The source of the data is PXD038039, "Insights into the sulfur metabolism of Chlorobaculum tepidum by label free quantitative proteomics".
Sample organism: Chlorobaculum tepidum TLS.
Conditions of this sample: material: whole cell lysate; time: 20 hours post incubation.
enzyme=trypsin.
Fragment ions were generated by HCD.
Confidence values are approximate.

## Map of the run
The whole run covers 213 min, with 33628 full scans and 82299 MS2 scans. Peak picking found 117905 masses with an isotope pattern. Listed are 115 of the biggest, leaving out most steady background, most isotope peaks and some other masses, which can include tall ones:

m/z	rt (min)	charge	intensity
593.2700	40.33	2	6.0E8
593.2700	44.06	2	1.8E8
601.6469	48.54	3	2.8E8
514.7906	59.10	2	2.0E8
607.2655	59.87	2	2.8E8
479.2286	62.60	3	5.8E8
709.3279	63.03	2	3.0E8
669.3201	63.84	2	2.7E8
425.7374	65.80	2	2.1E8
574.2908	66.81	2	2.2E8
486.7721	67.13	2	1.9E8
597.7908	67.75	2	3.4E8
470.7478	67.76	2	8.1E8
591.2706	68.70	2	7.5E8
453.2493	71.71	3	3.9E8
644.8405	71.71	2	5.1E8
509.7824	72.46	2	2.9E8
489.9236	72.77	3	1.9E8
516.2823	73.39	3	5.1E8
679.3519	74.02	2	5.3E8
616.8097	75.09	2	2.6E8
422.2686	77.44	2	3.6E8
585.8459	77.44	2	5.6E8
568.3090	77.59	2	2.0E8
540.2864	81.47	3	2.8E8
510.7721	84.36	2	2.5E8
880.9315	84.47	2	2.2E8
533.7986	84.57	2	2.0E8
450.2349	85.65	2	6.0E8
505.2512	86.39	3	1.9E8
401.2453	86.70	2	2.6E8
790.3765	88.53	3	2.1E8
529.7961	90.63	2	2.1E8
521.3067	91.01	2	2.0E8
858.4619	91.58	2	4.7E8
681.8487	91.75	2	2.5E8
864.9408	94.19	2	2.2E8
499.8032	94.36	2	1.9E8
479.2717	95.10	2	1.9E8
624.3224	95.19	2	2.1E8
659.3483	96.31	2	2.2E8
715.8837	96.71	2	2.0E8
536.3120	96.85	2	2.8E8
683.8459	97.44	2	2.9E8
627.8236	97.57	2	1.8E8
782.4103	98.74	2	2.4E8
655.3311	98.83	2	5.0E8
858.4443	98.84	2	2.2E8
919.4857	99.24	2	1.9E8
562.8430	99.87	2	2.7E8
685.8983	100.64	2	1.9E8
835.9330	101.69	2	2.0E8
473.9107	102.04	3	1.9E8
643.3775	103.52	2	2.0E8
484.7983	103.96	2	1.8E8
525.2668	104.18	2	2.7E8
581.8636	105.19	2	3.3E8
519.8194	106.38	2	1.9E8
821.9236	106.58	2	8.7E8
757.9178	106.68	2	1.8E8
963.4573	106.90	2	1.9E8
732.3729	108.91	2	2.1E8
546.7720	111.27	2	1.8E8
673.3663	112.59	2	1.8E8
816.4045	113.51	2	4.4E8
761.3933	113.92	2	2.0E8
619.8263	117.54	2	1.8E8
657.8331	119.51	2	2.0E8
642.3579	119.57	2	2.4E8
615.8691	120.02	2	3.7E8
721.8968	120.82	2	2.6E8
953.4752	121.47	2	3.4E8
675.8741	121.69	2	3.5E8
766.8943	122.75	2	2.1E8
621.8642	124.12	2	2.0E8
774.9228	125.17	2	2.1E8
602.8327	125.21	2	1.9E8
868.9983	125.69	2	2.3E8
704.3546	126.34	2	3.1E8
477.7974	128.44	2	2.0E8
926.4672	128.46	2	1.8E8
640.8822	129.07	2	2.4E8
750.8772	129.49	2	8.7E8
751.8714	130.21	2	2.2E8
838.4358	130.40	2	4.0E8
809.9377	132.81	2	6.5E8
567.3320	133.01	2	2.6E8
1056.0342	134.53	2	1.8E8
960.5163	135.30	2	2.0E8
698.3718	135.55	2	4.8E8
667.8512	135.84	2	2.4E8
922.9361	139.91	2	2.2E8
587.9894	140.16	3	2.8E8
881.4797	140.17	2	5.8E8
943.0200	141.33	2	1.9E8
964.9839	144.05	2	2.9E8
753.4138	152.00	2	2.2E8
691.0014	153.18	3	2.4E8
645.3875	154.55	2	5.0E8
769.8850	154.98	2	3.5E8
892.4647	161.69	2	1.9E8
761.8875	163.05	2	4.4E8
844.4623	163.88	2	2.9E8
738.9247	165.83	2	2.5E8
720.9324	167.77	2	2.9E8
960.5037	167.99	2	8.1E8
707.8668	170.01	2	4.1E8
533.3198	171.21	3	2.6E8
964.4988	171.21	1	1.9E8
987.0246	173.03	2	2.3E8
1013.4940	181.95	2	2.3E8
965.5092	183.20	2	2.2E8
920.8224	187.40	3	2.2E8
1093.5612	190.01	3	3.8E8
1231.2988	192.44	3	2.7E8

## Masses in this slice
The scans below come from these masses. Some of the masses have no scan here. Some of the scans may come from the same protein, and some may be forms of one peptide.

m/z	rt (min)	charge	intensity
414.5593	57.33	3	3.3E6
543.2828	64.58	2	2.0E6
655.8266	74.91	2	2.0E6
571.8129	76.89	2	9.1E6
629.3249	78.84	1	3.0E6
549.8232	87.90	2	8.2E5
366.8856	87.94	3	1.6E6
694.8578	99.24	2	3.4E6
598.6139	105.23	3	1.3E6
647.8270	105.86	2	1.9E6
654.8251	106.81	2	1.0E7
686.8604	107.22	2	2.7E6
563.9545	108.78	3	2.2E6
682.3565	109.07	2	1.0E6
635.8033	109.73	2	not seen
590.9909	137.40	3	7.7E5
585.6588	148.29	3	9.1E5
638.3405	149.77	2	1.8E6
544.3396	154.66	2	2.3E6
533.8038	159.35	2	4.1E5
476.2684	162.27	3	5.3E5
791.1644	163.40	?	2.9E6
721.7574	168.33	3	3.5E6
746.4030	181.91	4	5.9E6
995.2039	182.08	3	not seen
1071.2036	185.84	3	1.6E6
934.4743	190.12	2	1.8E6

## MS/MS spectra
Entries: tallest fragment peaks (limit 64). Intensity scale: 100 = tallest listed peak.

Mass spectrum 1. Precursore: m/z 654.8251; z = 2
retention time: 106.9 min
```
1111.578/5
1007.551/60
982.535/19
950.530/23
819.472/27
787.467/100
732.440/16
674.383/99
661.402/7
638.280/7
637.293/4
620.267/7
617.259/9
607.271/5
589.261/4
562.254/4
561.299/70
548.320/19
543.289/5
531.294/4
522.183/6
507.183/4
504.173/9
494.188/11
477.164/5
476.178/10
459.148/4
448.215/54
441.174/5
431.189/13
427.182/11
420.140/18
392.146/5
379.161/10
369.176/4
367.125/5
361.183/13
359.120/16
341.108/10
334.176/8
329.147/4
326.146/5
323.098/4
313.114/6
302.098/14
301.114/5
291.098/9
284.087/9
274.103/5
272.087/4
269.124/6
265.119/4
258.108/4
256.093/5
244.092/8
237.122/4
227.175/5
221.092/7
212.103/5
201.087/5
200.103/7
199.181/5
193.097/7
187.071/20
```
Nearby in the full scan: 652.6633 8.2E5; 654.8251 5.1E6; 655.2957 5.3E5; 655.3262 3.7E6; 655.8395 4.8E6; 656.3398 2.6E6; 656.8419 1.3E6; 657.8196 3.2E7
Leading candidate: DGEGYLLISGER
Match confidence: high
Protein: Partitioning protein, ParB family (CT1851, Q8KBD7)
Peak identities:
787.467,y7
674.383,y6
561.299,y5
1007.551,y9
448.215,y4
950.530,y8
187.071,GE internal
359.120,b4
302.098,b3
431.189,y4-17
361.183,y3
494.188,a5
341.108,b4-18
504.173,b5-18
284.087,b3-18
617.259,b6-18
244.092,GEG internal
334.176,GYL internal
193.097,GY-28 internal
221.092,GY internal
522.183,b5
227.175,LL internal
199.181,LL-28 internal
274.103,a3
543.289,y5-18

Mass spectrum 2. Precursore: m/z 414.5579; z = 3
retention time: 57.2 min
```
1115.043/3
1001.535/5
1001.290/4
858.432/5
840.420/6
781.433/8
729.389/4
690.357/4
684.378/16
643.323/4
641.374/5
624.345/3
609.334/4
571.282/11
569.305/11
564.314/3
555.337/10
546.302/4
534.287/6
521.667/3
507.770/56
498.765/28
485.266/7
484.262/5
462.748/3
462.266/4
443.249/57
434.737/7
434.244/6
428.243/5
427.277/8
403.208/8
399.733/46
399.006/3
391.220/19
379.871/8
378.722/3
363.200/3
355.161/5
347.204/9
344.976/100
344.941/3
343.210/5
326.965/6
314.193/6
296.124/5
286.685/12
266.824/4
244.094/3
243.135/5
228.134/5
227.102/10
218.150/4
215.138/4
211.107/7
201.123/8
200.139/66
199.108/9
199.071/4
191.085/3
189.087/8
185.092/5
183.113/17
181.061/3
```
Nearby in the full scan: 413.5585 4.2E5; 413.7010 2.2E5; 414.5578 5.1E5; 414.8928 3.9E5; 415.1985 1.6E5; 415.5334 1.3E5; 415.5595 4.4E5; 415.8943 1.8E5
Leading candidate: NIESPEQLRR
Match confidence: high
Protein: Glycosyl hydrolase, family 3 (CT0090, Q8KG78)
Peak identities:
200.139,a2
443.249,y7(2+)
507.770,y8(2+)
399.733,y6(2+)
498.765,y8-18(2+)
391.220,y6-17(2+)
684.378,y5-17
286.685,y4(2+)
555.337,y4-17
227.102,PE internal
199.108,PE-28 internal
427.277,y3-17
781.433,y6-17
434.737,y7-17(2+)
211.107,b2-17
434.244,y7-18(2+)
314.193,y2-17
243.135,IE internal
355.161,PEQ internal
185.092,SP internal
228.134,b2
215.138,IE-28 internal
564.314,y9(2+)
624.345,PEQLR internal

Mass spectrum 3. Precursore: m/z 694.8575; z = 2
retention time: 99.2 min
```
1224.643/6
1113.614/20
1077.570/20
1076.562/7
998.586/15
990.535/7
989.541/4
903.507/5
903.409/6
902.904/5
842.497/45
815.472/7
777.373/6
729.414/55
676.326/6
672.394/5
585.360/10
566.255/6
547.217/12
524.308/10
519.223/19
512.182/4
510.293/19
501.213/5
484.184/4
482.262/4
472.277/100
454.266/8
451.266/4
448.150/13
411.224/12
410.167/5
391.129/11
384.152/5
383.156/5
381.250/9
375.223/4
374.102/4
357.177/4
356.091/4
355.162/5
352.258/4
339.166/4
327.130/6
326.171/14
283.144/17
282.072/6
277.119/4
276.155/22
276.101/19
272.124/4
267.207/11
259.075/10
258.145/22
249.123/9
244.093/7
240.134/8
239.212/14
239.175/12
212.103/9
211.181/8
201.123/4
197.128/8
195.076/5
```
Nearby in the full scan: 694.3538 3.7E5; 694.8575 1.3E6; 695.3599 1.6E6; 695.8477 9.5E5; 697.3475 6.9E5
Leading candidate: M[Oxidation]QDGVIGSLPVEK
Match confidence: high
Protein: Partitioning protein, ParB family (CT1851, Q8KBD7)
Peak identities:
472.277,y4
729.414,y7
842.497,y8
276.155,y2
258.145,y2-18
1113.614,y11
276.101,b2
519.223,a5
998.586,y10
326.171,PVE internal
448.150,b4
547.217,b5
391.129,b3
259.075,b2-17
585.360,y5
212.103,b2-64
197.128,PV internal
454.266,y4-18
244.093,QD internal
1224.643,y12-17
327.130,b3-64
384.152,b4-64
672.394,y6
374.102,b3-17
272.124,DGV internal
201.123,SL internal
375.223,y3

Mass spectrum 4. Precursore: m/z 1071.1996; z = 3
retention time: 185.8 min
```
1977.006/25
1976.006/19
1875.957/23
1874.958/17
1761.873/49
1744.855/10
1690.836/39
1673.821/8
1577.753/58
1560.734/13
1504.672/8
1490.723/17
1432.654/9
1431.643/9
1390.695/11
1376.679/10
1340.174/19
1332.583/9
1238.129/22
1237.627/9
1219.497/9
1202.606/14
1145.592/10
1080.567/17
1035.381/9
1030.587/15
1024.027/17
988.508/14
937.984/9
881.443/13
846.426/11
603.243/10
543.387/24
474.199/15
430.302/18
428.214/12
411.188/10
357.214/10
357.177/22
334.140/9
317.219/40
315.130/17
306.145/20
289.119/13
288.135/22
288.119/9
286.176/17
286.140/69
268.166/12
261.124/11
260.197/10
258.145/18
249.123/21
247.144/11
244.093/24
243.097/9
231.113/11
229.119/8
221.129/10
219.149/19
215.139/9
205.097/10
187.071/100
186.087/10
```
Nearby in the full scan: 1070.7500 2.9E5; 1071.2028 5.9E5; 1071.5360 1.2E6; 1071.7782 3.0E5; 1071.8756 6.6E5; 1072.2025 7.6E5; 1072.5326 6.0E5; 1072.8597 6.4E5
Leading candidate: GFPPTVSAAYLGTLN[Deamidated]NSDSTWQAAGSTAALLK isolated at M+1
Match confidence: very low
Runners-up: GFPPTVSAAYLGTLNN[Deamidated]SDSTWQAAGSTAALLK isolated at M+1 (very low)
Protein: Glycosyl hydrolase, family 3 (CT0090, Q8KG78), if the peptide is right
Peak identities under the best match:
1490.723,b15
1030.587,y11
205.097,b2
260.197,y2
1673.821,b17-18

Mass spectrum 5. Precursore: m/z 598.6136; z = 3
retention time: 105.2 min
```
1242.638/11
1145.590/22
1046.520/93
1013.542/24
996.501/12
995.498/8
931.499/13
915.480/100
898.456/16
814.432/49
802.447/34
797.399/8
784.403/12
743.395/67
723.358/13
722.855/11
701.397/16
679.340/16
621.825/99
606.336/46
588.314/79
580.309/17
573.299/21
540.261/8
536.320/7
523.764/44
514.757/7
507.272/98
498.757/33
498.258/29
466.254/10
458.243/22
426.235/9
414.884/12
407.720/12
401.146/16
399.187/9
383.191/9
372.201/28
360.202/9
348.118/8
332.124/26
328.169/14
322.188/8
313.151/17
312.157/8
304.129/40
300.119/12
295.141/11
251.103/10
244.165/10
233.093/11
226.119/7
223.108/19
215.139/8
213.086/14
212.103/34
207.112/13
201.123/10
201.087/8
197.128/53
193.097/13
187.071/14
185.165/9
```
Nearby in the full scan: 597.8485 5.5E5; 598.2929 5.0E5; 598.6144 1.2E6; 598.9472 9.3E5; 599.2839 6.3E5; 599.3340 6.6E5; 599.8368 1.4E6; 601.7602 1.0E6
Leading candidate: EGYSDPVMTAHVFNAR
Match confidence: high
Protein: Glycosyl hydrolase, family 3 (CT0090, Q8KG78)
Peak identities:
915.480,y8
621.825,y11(2+)
507.272,y4
1046.520,y9
743.395,y6
197.128,PV internal
814.432,y7
606.336,y5
523.764,y9(2+)
372.201,y6(2+)
332.124,b3-18
1145.590,y10
458.243,y8(2+)
573.299,y10(2+)
223.108,YS-28 internal
898.456,y8-17
679.340,y12(2+)
328.169,PVM internal
187.071,b2
213.086,DP internal
723.358,y13(2+) iso1
300.119,SDP internal
407.720,y7(2+)
722.855,y13(2+)
1242.638,y11
233.093,YS-18 internal
251.103,YS internal
360.202,y3
399.187,SDPV internal
312.157,DPV internal
797.399,y7-17
514.757,y9-18(2+)
Probable second peptide in the scan: LAPNTLPSWAK/2 at m/z 599.34, with y5 588.314, y6 701.397, y7 802.447, y9 1013.542

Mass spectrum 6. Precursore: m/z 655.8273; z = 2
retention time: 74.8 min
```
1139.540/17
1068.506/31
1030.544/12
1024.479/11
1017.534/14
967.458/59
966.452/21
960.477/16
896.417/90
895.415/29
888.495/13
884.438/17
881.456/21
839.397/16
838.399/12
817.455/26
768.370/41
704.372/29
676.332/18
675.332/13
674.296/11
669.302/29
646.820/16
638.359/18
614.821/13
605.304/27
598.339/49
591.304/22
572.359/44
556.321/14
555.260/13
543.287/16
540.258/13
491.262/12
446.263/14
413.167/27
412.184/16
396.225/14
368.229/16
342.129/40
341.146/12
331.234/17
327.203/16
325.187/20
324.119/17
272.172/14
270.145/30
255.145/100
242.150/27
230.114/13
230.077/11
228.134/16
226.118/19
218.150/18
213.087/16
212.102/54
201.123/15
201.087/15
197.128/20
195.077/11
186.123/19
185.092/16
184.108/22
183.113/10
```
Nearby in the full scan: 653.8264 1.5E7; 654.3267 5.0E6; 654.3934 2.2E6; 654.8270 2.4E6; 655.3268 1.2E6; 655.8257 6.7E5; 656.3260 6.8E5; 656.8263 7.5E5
Leading candidate: QTEALVNNM[Oxidation]FK
Match confidence: high
Protein: Partitioning protein, ParB family (CT1851, Q8KBD7)
Peak identities:
212.102,b2-18
768.370,y6
342.129,b3-17
669.302,y5
704.372,y6-64
413.167,b4-17
605.304,y5-64
817.455,y7-64
881.456,y7
213.087,b2-17
412.184,b4-18
327.203,LVN internal
646.820,prec-18(2+)
1017.534,y9-64
230.114,b2
888.495,y8-64
555.260,y4
491.262,y4-64
341.146,b3-18

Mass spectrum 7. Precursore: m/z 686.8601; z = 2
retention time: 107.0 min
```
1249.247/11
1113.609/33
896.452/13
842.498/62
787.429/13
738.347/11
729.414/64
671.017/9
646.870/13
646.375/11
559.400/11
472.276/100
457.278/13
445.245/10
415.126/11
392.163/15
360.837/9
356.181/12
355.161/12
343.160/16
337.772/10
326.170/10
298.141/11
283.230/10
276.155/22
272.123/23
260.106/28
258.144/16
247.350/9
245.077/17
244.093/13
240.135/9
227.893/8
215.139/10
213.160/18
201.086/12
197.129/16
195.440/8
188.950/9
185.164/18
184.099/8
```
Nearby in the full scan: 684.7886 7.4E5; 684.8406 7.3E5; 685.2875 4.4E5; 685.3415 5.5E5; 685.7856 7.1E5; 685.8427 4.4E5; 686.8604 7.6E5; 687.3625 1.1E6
Against scan 3, the neutral mass is about 15.99 Da lighter. The peaks in common include that scan's y2, y4, y7, y8 and y11. Shifted by that mass: scan 3's b2 to 260.106.
Leading candidate: MQDGVIGSLPVEK
Match confidence: fairly high
Protein: Partitioning protein, ParB family (CT1851, Q8KBD7)
Peak identities:
472.276,y4
729.414,y7
842.498,y8
1113.609,y11
260.106,b2
272.123,DGV internal
276.155,y2
185.164,VI-28 internal
213.160,VI internal
197.129,PV internal
258.144,y2-18
244.093,QD internal
415.126,b4-17
326.170,PVE internal

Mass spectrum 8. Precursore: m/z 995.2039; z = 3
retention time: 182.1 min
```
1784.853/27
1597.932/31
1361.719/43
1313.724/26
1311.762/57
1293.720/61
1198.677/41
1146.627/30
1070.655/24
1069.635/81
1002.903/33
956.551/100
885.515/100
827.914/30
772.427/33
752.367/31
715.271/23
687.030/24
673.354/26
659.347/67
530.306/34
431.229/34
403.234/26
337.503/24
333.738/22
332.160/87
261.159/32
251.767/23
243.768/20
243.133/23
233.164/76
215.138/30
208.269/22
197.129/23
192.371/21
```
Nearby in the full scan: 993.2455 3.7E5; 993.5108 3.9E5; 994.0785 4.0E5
Leading candidate: FIPAYVIEAHEDASKLELALIENIQR isolated at M+1
Match confidence: fairly high
Protein: Partitioning protein, ParB family (CT1851, Q8KBD7)
Peak identities:
956.551,y8
885.515,y7
332.160,PAY internal
1069.635,y9
233.164,a2
659.347,y5
1311.762,y11
1361.719,y24(2+)
1198.677,y10
530.306,y4
431.229,PAYV internal
772.427,y6
261.159,b2
1597.932,y14
827.914,b15-17(2+)
215.138,IE-28 internal
673.354,PAYVIE internal
243.133,IE internal

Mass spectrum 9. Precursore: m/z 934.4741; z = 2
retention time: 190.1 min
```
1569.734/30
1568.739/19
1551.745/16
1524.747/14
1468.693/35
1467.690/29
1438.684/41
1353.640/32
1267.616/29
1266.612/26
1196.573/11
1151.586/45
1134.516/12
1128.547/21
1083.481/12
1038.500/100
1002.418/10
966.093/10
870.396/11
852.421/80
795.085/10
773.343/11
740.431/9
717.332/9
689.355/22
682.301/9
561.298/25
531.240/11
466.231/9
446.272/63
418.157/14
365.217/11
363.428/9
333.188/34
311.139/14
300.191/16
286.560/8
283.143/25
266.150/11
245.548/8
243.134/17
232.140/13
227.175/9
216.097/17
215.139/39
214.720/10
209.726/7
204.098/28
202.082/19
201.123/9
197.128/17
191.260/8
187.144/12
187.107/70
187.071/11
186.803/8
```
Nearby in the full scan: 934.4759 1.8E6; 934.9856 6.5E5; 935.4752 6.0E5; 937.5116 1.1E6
Leading candidate: YFSGEDLDRILELIGQ
Match confidence: fairly high
Protein: Partitioning protein, ParB family (CT1851, Q8KBD7)
Peak identities:
852.421,b15-18(2+)
1438.684,b12
204.098,y2
283.143,a2
1551.745,b13
311.139,b2
1083.481,b9
1196.573,b10
187.071,y2-17

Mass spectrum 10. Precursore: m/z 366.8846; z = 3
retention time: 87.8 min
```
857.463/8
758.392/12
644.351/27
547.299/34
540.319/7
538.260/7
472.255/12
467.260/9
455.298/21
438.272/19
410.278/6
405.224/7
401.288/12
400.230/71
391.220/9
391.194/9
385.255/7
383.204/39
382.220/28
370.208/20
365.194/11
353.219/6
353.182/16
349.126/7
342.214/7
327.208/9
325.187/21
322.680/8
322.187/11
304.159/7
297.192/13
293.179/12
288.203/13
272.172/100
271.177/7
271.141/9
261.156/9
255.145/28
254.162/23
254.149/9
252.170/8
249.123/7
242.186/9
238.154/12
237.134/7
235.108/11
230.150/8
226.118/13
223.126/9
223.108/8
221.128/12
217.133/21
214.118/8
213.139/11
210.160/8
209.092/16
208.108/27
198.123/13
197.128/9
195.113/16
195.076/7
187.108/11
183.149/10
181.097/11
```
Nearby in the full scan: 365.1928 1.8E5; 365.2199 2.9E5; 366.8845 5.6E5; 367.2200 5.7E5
Leading candidate: IKVNPFQPR
Match confidence: high
Protein: Partitioning protein, ParB family (CT1851, Q8KBD7)
Peak identities:
272.172,y2
400.230,y3
383.204,y3-17
547.299,y4
255.145,y2-17
382.220,y3-18
644.351,y5
254.162,y2-18
455.298,b4
438.272,b4-17
758.392,y6
242.186,b2
322.680,y5(2+)
857.463,y7
342.214,KVN internal

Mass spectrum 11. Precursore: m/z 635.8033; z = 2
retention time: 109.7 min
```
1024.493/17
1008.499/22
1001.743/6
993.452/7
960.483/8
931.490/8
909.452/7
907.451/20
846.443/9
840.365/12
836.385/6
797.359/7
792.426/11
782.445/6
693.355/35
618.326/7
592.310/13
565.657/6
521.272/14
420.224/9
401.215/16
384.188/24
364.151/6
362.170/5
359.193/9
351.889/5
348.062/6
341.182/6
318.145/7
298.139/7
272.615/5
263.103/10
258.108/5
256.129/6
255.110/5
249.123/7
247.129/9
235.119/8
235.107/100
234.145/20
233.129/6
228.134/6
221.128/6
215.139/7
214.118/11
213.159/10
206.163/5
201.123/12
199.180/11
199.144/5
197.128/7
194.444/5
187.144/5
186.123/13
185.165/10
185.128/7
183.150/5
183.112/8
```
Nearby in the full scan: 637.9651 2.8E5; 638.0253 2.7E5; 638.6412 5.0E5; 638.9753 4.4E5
Leading candidate: DFTDVTATWSK
Match confidence: high
Protein: Glycosyl hydrolase, family 3 (CT0090, Q8KG78)
Peak identities:
235.107,a2
693.355,y6
1008.499,y9
907.451,y8
234.145,y2
521.272,y4
592.310,y5
201.123,VT internal
792.426,y7
263.103,b2
420.224,y3
183.112,VT-18 internal
249.123,FT internal
364.151,b3
221.128,FT-28 internal

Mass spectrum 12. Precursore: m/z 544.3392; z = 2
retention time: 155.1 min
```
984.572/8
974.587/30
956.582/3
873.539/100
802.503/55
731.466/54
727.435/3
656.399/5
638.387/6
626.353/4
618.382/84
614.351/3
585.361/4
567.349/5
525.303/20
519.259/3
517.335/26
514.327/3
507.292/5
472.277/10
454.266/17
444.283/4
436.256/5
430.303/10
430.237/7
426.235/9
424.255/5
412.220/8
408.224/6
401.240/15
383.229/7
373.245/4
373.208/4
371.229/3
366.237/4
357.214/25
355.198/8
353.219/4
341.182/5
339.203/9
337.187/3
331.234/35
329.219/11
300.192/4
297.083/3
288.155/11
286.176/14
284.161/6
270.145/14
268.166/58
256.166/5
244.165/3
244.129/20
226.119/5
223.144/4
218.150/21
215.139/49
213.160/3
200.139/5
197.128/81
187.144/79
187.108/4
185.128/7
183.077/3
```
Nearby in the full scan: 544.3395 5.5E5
Leading candidate: LATKVSLVEK
Match confidence: fairly high
Protein: Partitioning protein, ParB family (CT1851, Q8KBD7)
Peak identities:
268.166,b3-18
802.503,y7
974.587,y9
357.214,y3-18
286.176,b3
185.128,b2
656.399,y6-18
956.582,y9-18

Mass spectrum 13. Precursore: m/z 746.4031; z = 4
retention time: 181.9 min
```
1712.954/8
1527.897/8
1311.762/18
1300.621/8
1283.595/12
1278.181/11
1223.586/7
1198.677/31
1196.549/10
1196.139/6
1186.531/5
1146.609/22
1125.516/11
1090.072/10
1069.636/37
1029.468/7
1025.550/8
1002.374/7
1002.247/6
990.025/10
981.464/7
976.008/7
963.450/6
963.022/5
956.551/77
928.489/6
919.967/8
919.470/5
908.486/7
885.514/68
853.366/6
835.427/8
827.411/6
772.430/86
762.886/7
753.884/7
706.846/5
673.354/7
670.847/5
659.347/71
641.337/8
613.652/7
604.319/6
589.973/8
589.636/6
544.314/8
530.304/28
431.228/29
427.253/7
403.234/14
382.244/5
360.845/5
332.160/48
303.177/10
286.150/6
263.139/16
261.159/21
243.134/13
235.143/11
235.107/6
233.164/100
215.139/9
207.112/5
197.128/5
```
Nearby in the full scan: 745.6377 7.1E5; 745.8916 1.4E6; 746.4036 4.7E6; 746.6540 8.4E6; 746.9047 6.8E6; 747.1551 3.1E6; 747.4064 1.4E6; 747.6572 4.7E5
Leading candidate: FIPAYVIEAHEDASKLELALIENIQR
Match confidence: high
Protein: Partitioning protein, ParB family (CT1851, Q8KBD7)
Peak identities:
233.164,a2
772.430,y6
956.551,y8
659.347,y5
885.514,y7
332.160,PAY internal
1069.636,y9
1198.677,y10
431.228,PAYV internal
530.304,y4
1146.609,y20(2+)
261.159,b2
1311.762,y11
263.139,YV internal
243.134,IE internal
235.143,YV-28 internal
303.177,y2
990.025,y17(2+)
1090.072,y19(2+)
215.139,IE-28 internal
1025.550,y18(2+)
641.337,y5-18
1712.954,y15
544.314,PAYVI internal
673.354,PAYVIE internal
427.253,LELA internal
1196.139,y21(2+)
235.107,AY internal
286.150,y2-17
827.411,b15-18(2+)
207.112,AY-28 internal

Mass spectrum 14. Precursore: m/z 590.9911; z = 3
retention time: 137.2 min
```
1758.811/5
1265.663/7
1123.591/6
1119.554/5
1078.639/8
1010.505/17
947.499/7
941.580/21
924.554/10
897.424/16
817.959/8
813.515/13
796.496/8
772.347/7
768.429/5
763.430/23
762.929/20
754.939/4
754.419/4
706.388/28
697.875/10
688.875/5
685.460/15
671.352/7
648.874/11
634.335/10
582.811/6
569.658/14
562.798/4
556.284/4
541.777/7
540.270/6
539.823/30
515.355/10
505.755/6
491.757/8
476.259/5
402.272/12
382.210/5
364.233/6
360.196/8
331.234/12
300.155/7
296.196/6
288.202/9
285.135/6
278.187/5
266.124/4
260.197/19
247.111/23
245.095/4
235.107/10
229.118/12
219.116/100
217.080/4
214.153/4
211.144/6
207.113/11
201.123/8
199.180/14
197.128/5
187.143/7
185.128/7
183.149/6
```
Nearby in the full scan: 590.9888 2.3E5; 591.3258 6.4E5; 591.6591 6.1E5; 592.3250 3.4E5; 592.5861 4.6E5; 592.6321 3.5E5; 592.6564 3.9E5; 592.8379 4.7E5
Leading candidate: M[Oxidation]VIDAFHQQGIIAALK
Match confidence: high
Protein: Glycosyl hydrolase, family 3 (CT0090, Q8KG78)
Peak identities:
219.116,a2
539.823,y10(2+)
706.388,y13(2+)
247.111,b2
763.430,y14(2+) iso1
941.580,y9
762.929,y14(2+)
260.197,y2
685.460,y7
569.658,prec-64(3+)
813.515,y8
331.234,y3
229.118,ID internal
402.272,y4
648.874,y12(2+)
515.355,y5
924.554,y9-17
697.875,y13-17(2+)
796.496,y8-17
201.123,ID-28 internal
360.196,b3
1078.639,y10
300.155,IDA internal
185.128,IA internal
285.135,FH internal
296.196,b3-64
754.419,y14-17(2+)
266.124,HQ internal

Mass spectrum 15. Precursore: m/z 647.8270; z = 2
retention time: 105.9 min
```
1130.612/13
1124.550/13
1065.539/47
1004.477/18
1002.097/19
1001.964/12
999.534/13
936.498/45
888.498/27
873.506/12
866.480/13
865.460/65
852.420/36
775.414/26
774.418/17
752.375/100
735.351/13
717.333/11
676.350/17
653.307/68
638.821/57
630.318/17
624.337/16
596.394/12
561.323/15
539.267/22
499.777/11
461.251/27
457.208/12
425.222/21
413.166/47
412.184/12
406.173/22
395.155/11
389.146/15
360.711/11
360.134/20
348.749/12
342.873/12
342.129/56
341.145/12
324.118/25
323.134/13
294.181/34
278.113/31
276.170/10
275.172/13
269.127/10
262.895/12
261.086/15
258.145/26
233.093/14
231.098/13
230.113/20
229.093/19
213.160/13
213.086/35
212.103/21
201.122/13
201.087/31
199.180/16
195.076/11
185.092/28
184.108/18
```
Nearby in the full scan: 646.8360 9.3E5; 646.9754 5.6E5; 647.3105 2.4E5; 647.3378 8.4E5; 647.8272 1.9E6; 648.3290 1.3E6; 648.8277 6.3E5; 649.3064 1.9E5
Against scan 6, the neutral mass is about 16.00 Da lighter. The peaks in common include that scan's b2. Moved by the same mass: that scan's y4 to 539.267, y5 to 653.307, y6 to 752.375, y7 to 865.460.
Leading candidate: QTEALVNNMFK
Match confidence: high
Protein: Partitioning protein, ParB family (CT1851, Q8KBD7)
Peak identities:
752.375,y6
653.307,y5
865.460,y7
638.821,prec-18(2+)
342.129,b3-17
413.166,b4-17
1065.539,y9
936.498,y8
852.420,b8-18
213.086,b2-17
294.181,y2
201.087,EA internal
539.267,y4
425.222,y3
212.103,b2-18
360.134,NNM internal
230.113,b2
229.093,NN internal
624.337,b6-18
231.098,TE internal
213.160,LV internal
735.351,y6-17
341.145,b3-18
412.184,b4-18
276.170,y2-18

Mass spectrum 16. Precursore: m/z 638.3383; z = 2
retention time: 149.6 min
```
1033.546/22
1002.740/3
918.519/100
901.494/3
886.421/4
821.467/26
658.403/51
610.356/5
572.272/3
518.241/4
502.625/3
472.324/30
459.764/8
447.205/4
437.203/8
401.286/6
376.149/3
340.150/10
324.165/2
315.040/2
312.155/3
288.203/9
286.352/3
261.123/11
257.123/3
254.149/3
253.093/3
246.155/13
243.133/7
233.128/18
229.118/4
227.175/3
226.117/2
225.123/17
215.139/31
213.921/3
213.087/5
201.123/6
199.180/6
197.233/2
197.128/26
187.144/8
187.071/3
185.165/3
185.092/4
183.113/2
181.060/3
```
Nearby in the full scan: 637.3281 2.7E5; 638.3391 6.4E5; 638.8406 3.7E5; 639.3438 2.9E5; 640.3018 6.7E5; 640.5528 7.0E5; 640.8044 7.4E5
Leading candidate: ELDPYWALIR
Match confidence: high
Protein: Glycosyl hydrolase, family 3 (CT0090, Q8KG78)
Peak identities:
918.519,y7
658.403,y5
215.139,a2
472.324,y4
821.467,y6
1033.546,y8
233.128,PY-28 internal
225.123,b2-18
261.123,PY internal
340.150,b3-18
288.203,y2
437.203,b4-18
459.764,y7(2+)
243.133,b2
401.286,y3
199.180,LI-28 internal
201.123,LD-28 internal
213.087,DP internal
518.241,PYWA internal
229.118,LD internal
185.092,DP-28 internal
447.205,PYW internal
901.494,y7-17
227.175,LI internal
376.149,DPY internal

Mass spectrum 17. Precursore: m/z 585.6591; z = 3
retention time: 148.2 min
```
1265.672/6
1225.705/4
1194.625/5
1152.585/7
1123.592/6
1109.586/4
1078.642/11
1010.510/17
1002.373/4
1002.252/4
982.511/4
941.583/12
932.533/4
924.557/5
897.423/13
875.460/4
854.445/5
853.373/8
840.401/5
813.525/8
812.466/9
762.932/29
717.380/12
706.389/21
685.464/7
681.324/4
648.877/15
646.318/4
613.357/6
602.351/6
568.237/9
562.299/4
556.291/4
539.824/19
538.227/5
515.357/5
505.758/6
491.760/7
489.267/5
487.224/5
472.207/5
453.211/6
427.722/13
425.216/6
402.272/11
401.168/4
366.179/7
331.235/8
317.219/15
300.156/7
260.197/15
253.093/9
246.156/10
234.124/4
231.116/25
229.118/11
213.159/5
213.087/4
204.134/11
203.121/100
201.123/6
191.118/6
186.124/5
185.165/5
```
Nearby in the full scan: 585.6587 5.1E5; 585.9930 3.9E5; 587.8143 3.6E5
Compared with scan 14, the neutral mass is about 16.00 Da lighter. Shared peaks include that scan's y7, y8, y9, y10, y10(2+), y12(2+), y13(2+) and y14(2+). Shifted by that mass: that scan's b2 to 231.116.
Leading candidate: MVIDAFHQQGIIAALK
Match confidence: high
Protein: Glycosyl hydrolase, family 3 (CT0090, Q8KG78)
Peak identities:
203.121,a2
762.932,y14(2+)
231.116,b2
706.389,y13(2+)
539.824,y10(2+)
648.877,y12(2+)
260.197,y2
941.583,y9
1078.642,y10
402.272,y4
229.118,ID internal
812.466,y15(2+)
813.525,y8
331.235,y3
685.464,y7
300.156,IDA internal
201.123,ID-28 internal
613.357,y11(2+)
185.165,VI-28 internal
213.159,VI internal
515.357,y5
924.557,y9-17
1225.705,y11

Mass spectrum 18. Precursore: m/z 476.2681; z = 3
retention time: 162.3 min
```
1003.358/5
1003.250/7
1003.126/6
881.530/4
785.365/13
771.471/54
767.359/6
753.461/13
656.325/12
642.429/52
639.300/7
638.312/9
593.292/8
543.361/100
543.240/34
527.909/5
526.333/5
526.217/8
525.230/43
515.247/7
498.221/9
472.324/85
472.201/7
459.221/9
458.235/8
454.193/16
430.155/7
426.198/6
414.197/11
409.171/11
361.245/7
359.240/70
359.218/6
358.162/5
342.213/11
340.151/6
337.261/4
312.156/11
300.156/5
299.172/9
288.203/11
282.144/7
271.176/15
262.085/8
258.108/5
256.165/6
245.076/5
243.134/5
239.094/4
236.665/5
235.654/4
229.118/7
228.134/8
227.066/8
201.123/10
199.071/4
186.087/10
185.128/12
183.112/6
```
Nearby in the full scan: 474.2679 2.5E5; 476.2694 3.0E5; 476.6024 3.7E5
Leading candidate: EDLNAIEVALALR
Match confidence: high
Protein: Partitioning protein, ParB family (CT1851, Q8KBD7)
Peak identities:
543.361,y5
472.324,y4
359.240,y3
771.471,y7
642.429,y6
525.230,b5-18
543.240,b5
454.193,b4-18
271.176,y2-17
785.365,b7
753.461,y7-18
185.128,AI internal
656.325,b6
288.203,y2
342.213,y3-17
414.197,DLNA internal
201.123,DL-28 internal
186.087,NA internal
299.172,LNA internal
638.312,b6-18
228.134,LN internal
526.217,b5-17
227.066,b2-18
639.300,b6-17
229.118,DL internal
282.144,EVA-18 internal
515.247,a5
472.201,b4
767.359,b7-18
256.165,ALA internal
340.151,b3-18
358.162,b3
243.134,IE internal
236.665,y4(2+)
245.076,b2
300.156,EVA internal
526.333,y5-17

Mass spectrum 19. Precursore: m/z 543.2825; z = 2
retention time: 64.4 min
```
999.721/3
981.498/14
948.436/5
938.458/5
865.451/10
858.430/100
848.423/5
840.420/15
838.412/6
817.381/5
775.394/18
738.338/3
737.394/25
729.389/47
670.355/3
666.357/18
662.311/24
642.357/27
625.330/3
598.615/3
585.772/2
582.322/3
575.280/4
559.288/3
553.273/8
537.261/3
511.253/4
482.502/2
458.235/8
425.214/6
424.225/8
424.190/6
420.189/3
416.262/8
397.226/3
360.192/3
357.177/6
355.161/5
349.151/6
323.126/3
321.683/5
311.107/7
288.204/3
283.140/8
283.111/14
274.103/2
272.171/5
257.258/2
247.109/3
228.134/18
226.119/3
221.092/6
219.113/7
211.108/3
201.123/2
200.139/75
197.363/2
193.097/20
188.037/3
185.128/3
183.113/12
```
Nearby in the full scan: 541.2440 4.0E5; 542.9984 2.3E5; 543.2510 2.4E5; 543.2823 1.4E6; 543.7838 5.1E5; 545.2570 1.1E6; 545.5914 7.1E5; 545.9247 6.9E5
Leading candidate: NIESPEQLR
Match confidence: high
Protein: Glycosyl hydrolase, family 3 (CT0090, Q8KG78)
Peak identities:
858.430,y7
200.139,a2
729.389,y6
642.357,y5
228.134,b2
840.420,y7-18
416.262,y3
357.177,b3
321.683,y5(2+)
355.161,PEQ internal
288.204,y2
625.330,y5-17
211.108,b2-17
Probable second peptide in the scan: GYQALQSYR/2 at m/z 543.27, with b2 221.092, b3 349.151, b4 420.189, y3 425.214, y4 553.273, y5 666.357, y6 737.394, y7 865.451

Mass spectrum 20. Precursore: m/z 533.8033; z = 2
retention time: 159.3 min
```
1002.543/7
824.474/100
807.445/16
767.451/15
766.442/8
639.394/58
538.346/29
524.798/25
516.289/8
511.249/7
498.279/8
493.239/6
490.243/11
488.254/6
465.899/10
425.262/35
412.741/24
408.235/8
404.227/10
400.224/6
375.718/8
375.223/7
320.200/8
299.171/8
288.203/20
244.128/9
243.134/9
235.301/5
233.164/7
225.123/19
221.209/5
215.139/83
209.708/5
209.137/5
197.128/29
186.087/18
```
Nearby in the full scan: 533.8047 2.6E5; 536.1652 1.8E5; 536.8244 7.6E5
Leading candidate: no confident match

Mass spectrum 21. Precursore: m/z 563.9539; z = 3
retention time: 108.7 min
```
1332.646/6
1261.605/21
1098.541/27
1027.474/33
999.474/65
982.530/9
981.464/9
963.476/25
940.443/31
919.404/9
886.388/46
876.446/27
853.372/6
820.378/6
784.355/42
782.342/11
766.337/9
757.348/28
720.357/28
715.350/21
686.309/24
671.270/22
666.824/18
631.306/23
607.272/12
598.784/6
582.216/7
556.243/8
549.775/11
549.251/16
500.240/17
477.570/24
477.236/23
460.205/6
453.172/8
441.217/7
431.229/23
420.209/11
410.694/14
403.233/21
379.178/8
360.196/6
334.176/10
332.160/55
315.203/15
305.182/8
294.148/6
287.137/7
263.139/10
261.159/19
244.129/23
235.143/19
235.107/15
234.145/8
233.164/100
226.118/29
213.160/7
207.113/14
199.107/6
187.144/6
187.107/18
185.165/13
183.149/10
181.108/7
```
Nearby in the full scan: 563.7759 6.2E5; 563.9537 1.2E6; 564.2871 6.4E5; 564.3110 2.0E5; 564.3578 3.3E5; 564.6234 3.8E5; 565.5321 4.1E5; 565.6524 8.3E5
Relative to scan 13, the neutral mass is about 1292.74 Da lighter. Recurring here: that scan's b2. Shifted by that mass, divided by the ion's charge: that scan's y15 to 420.209 (y4 here), y18(2+) to 379.178 (y7(2+) here), y20(2+) to 500.240 (y9(2+) here), y21(2+) to 549.775 (y10(2+) here).
Leading candidate: FIPAYVIEAHEDASK
Match confidence: high
Protein: Partitioning protein, ParB family (CT1851, Q8KBD7)
Peak identities:
233.164,a2
999.474,y9
332.160,PAY internal
886.388,y8
757.348,y7
1098.541,y10
686.309,y6
477.570,y13(3+) iso1
431.229,PAYV internal
477.236,y13(3+)
631.306,y11(2+)
1261.605,y11
715.350,y13(2+)
261.159,b2
235.143,YV-28 internal
666.824,y12(2+)
500.240,y9(2+)
549.251,y5
235.107,AY internal
207.113,AY-28 internal
185.165,VI-28 internal
420.209,y4
549.775,y10(2+)
263.139,YV internal
334.176,AYV internal
981.464,y9-18
453.172,AHED internal
234.145,y2
305.182,y3
379.178,y7(2+)
213.160,VI internal
1332.646,y12

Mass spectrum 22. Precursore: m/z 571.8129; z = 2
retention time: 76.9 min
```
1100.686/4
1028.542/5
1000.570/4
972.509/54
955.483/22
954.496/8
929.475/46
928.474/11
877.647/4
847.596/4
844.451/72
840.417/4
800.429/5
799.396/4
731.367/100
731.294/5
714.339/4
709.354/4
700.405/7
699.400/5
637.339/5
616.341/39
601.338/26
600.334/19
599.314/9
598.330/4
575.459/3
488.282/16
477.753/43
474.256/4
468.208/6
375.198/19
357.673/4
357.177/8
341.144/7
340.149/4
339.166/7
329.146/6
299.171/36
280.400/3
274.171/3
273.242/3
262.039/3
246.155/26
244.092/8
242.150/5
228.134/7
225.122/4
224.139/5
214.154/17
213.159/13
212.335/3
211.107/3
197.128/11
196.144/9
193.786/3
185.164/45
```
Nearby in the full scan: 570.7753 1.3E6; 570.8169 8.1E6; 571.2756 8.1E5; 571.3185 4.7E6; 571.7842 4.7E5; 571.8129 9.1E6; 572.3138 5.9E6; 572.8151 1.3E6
Leading candidate: AVQIDQIEAR
Match confidence: high
Protein: Partitioning protein, ParB family (CT1851, Q8KBD7)
Peak identities:
731.367,y6
844.451,y7
972.509,y8
477.753,y8-18(2+)
616.341,y5
299.171,b3
246.155,y2
955.483,y8-17
375.198,y3
214.154,QI-28 internal
488.282,y4
599.314,y5-17
244.092,DQ internal
357.177,QID internal
954.496,y8-18
228.134,VQ internal
242.150,QI internal
598.330,y5-18
357.673,y6-17(2+)
714.339,y6-17

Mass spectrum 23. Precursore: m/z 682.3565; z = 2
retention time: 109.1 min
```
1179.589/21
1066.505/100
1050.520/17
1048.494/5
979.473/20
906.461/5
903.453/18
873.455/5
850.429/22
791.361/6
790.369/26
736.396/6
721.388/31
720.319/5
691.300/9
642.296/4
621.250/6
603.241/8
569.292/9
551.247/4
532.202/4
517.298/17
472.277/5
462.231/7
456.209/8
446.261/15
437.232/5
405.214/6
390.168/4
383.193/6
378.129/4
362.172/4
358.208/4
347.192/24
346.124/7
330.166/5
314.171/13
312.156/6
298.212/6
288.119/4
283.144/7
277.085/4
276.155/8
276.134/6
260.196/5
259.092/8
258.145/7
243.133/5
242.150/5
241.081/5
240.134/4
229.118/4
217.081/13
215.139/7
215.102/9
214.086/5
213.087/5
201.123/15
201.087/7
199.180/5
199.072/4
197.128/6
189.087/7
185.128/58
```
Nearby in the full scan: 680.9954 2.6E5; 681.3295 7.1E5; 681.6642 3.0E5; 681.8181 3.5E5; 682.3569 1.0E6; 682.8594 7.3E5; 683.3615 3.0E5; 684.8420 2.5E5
Leading candidate: ALISEEGFAVAEK
Match confidence: high
Protein: Partitioning protein, ParB family (CT1851, Q8KBD7)
Peak identities:
1066.505,y10
185.128,b2
721.388,y7
347.192,y3
850.429,y8
1179.589,y11
979.473,y9
517.298,y5
446.261,y4
201.123,IS internal
217.081,SE internal
259.092,EE internal
276.155,y2
201.087,AE internal
189.087,SE-28 internal
258.145,y2-18
346.124,SEE internal
298.212,b3
276.134,GFA internal
1048.494,y10-18
330.166,y3-17
241.081,EE-18 internal
242.150,AVA internal
199.072,SE-18 internal

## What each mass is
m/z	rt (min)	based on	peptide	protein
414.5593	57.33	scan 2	NIESPEQLRR	Glycosyl hydrolase, family 3 (Q8KG78)
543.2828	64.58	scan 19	NIESPEQLR	Glycosyl hydrolase, family 3 (Q8KG78)
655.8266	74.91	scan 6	QTEALVNNM[Oxidation]FK	Partitioning protein, ParB family (Q8KBD7)
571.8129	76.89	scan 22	AVQIDQIEAR	Partitioning protein, ParB family (Q8KBD7)
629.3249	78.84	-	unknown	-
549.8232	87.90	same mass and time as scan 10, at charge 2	IKVNPFQPR	Partitioning protein, ParB family (Q8KBD7)
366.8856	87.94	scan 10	IKVNPFQPR	Partitioning protein, ParB family (Q8KBD7)
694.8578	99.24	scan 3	M[Oxidation]QDGVIGSLPVEK	Partitioning protein, ParB family (Q8KBD7)
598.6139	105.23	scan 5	EGYSDPVMTAHVFNAR	Glycosyl hydrolase, family 3 (Q8KG78)
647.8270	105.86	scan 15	QTEALVNNMFK	Partitioning protein, ParB family (Q8KBD7)
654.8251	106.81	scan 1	DGEGYLLISGER	Partitioning protein, ParB family (Q8KBD7)
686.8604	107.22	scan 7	MQDGVIGSLPVEK	Partitioning protein, ParB family (Q8KBD7)
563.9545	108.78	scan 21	FIPAYVIEAHEDASK	Partitioning protein, ParB family (Q8KBD7)
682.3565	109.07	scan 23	ALISEEGFAVAEK	Partitioning protein, ParB family (Q8KBD7)
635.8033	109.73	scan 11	DFTDVTATWSK	Glycosyl hydrolase, family 3 (Q8KG78)
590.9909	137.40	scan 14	M[Oxidation]VIDAFHQQGIIAALK	Glycosyl hydrolase, family 3 (Q8KG78)
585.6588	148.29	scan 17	MVIDAFHQQGIIAALK	Glycosyl hydrolase, family 3 (Q8KG78)
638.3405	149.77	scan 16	ELDPYWALIR	Glycosyl hydrolase, family 3 (Q8KG78)
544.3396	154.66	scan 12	LATKVSLVEK	Partitioning protein, ParB family (Q8KBD7)
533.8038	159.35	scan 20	unknown	-
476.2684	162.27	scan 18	EDLNAIEVALALR	Partitioning protein, ParB family (Q8KBD7)
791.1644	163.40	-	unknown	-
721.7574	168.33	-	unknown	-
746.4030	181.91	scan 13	FIPAYVIEAHEDASKLELALIENIQR	Partitioning protein, ParB family (Q8KBD7)
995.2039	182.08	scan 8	FIPAYVIEAHEDASKLELALIENIQR isolated at M+1	Partitioning protein, ParB family (Q8KBD7)
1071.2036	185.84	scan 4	GFPPTVSAAYLGTLN[Deamidated]NSDSTWQAAGSTAALLK isolated at M+1 (only a guess)	Glycosyl hydrolase, family 3 (Q8KG78), if the peptide is right
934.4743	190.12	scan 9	YFSGEDLDRILELIGQ	Partitioning protein, ParB family (Q8KBD7)

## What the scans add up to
- Scans 1, 3, 6, 7, 8, 9, 10, 12, 13, 15, 18, 21, 22 and 23: 11 peptides of Partitioning protein, ParB family (CT1851, Q8KBD7). These scans cover residues 12-24, 31-52, 81-92, 104-142, 221-231, 245-254, 259-268 and 279-294 of its 294 residues.
- Scans 2, 5, 11, 14, 16, 17 and 19: 6 peptides of Glycosyl hydrolase, family 3 (CT0090, Q8KG78). These scans cover residues 78-87, 193-208, 223-233 and 235-260 of its 372 residues. Scan 4 may belong here too.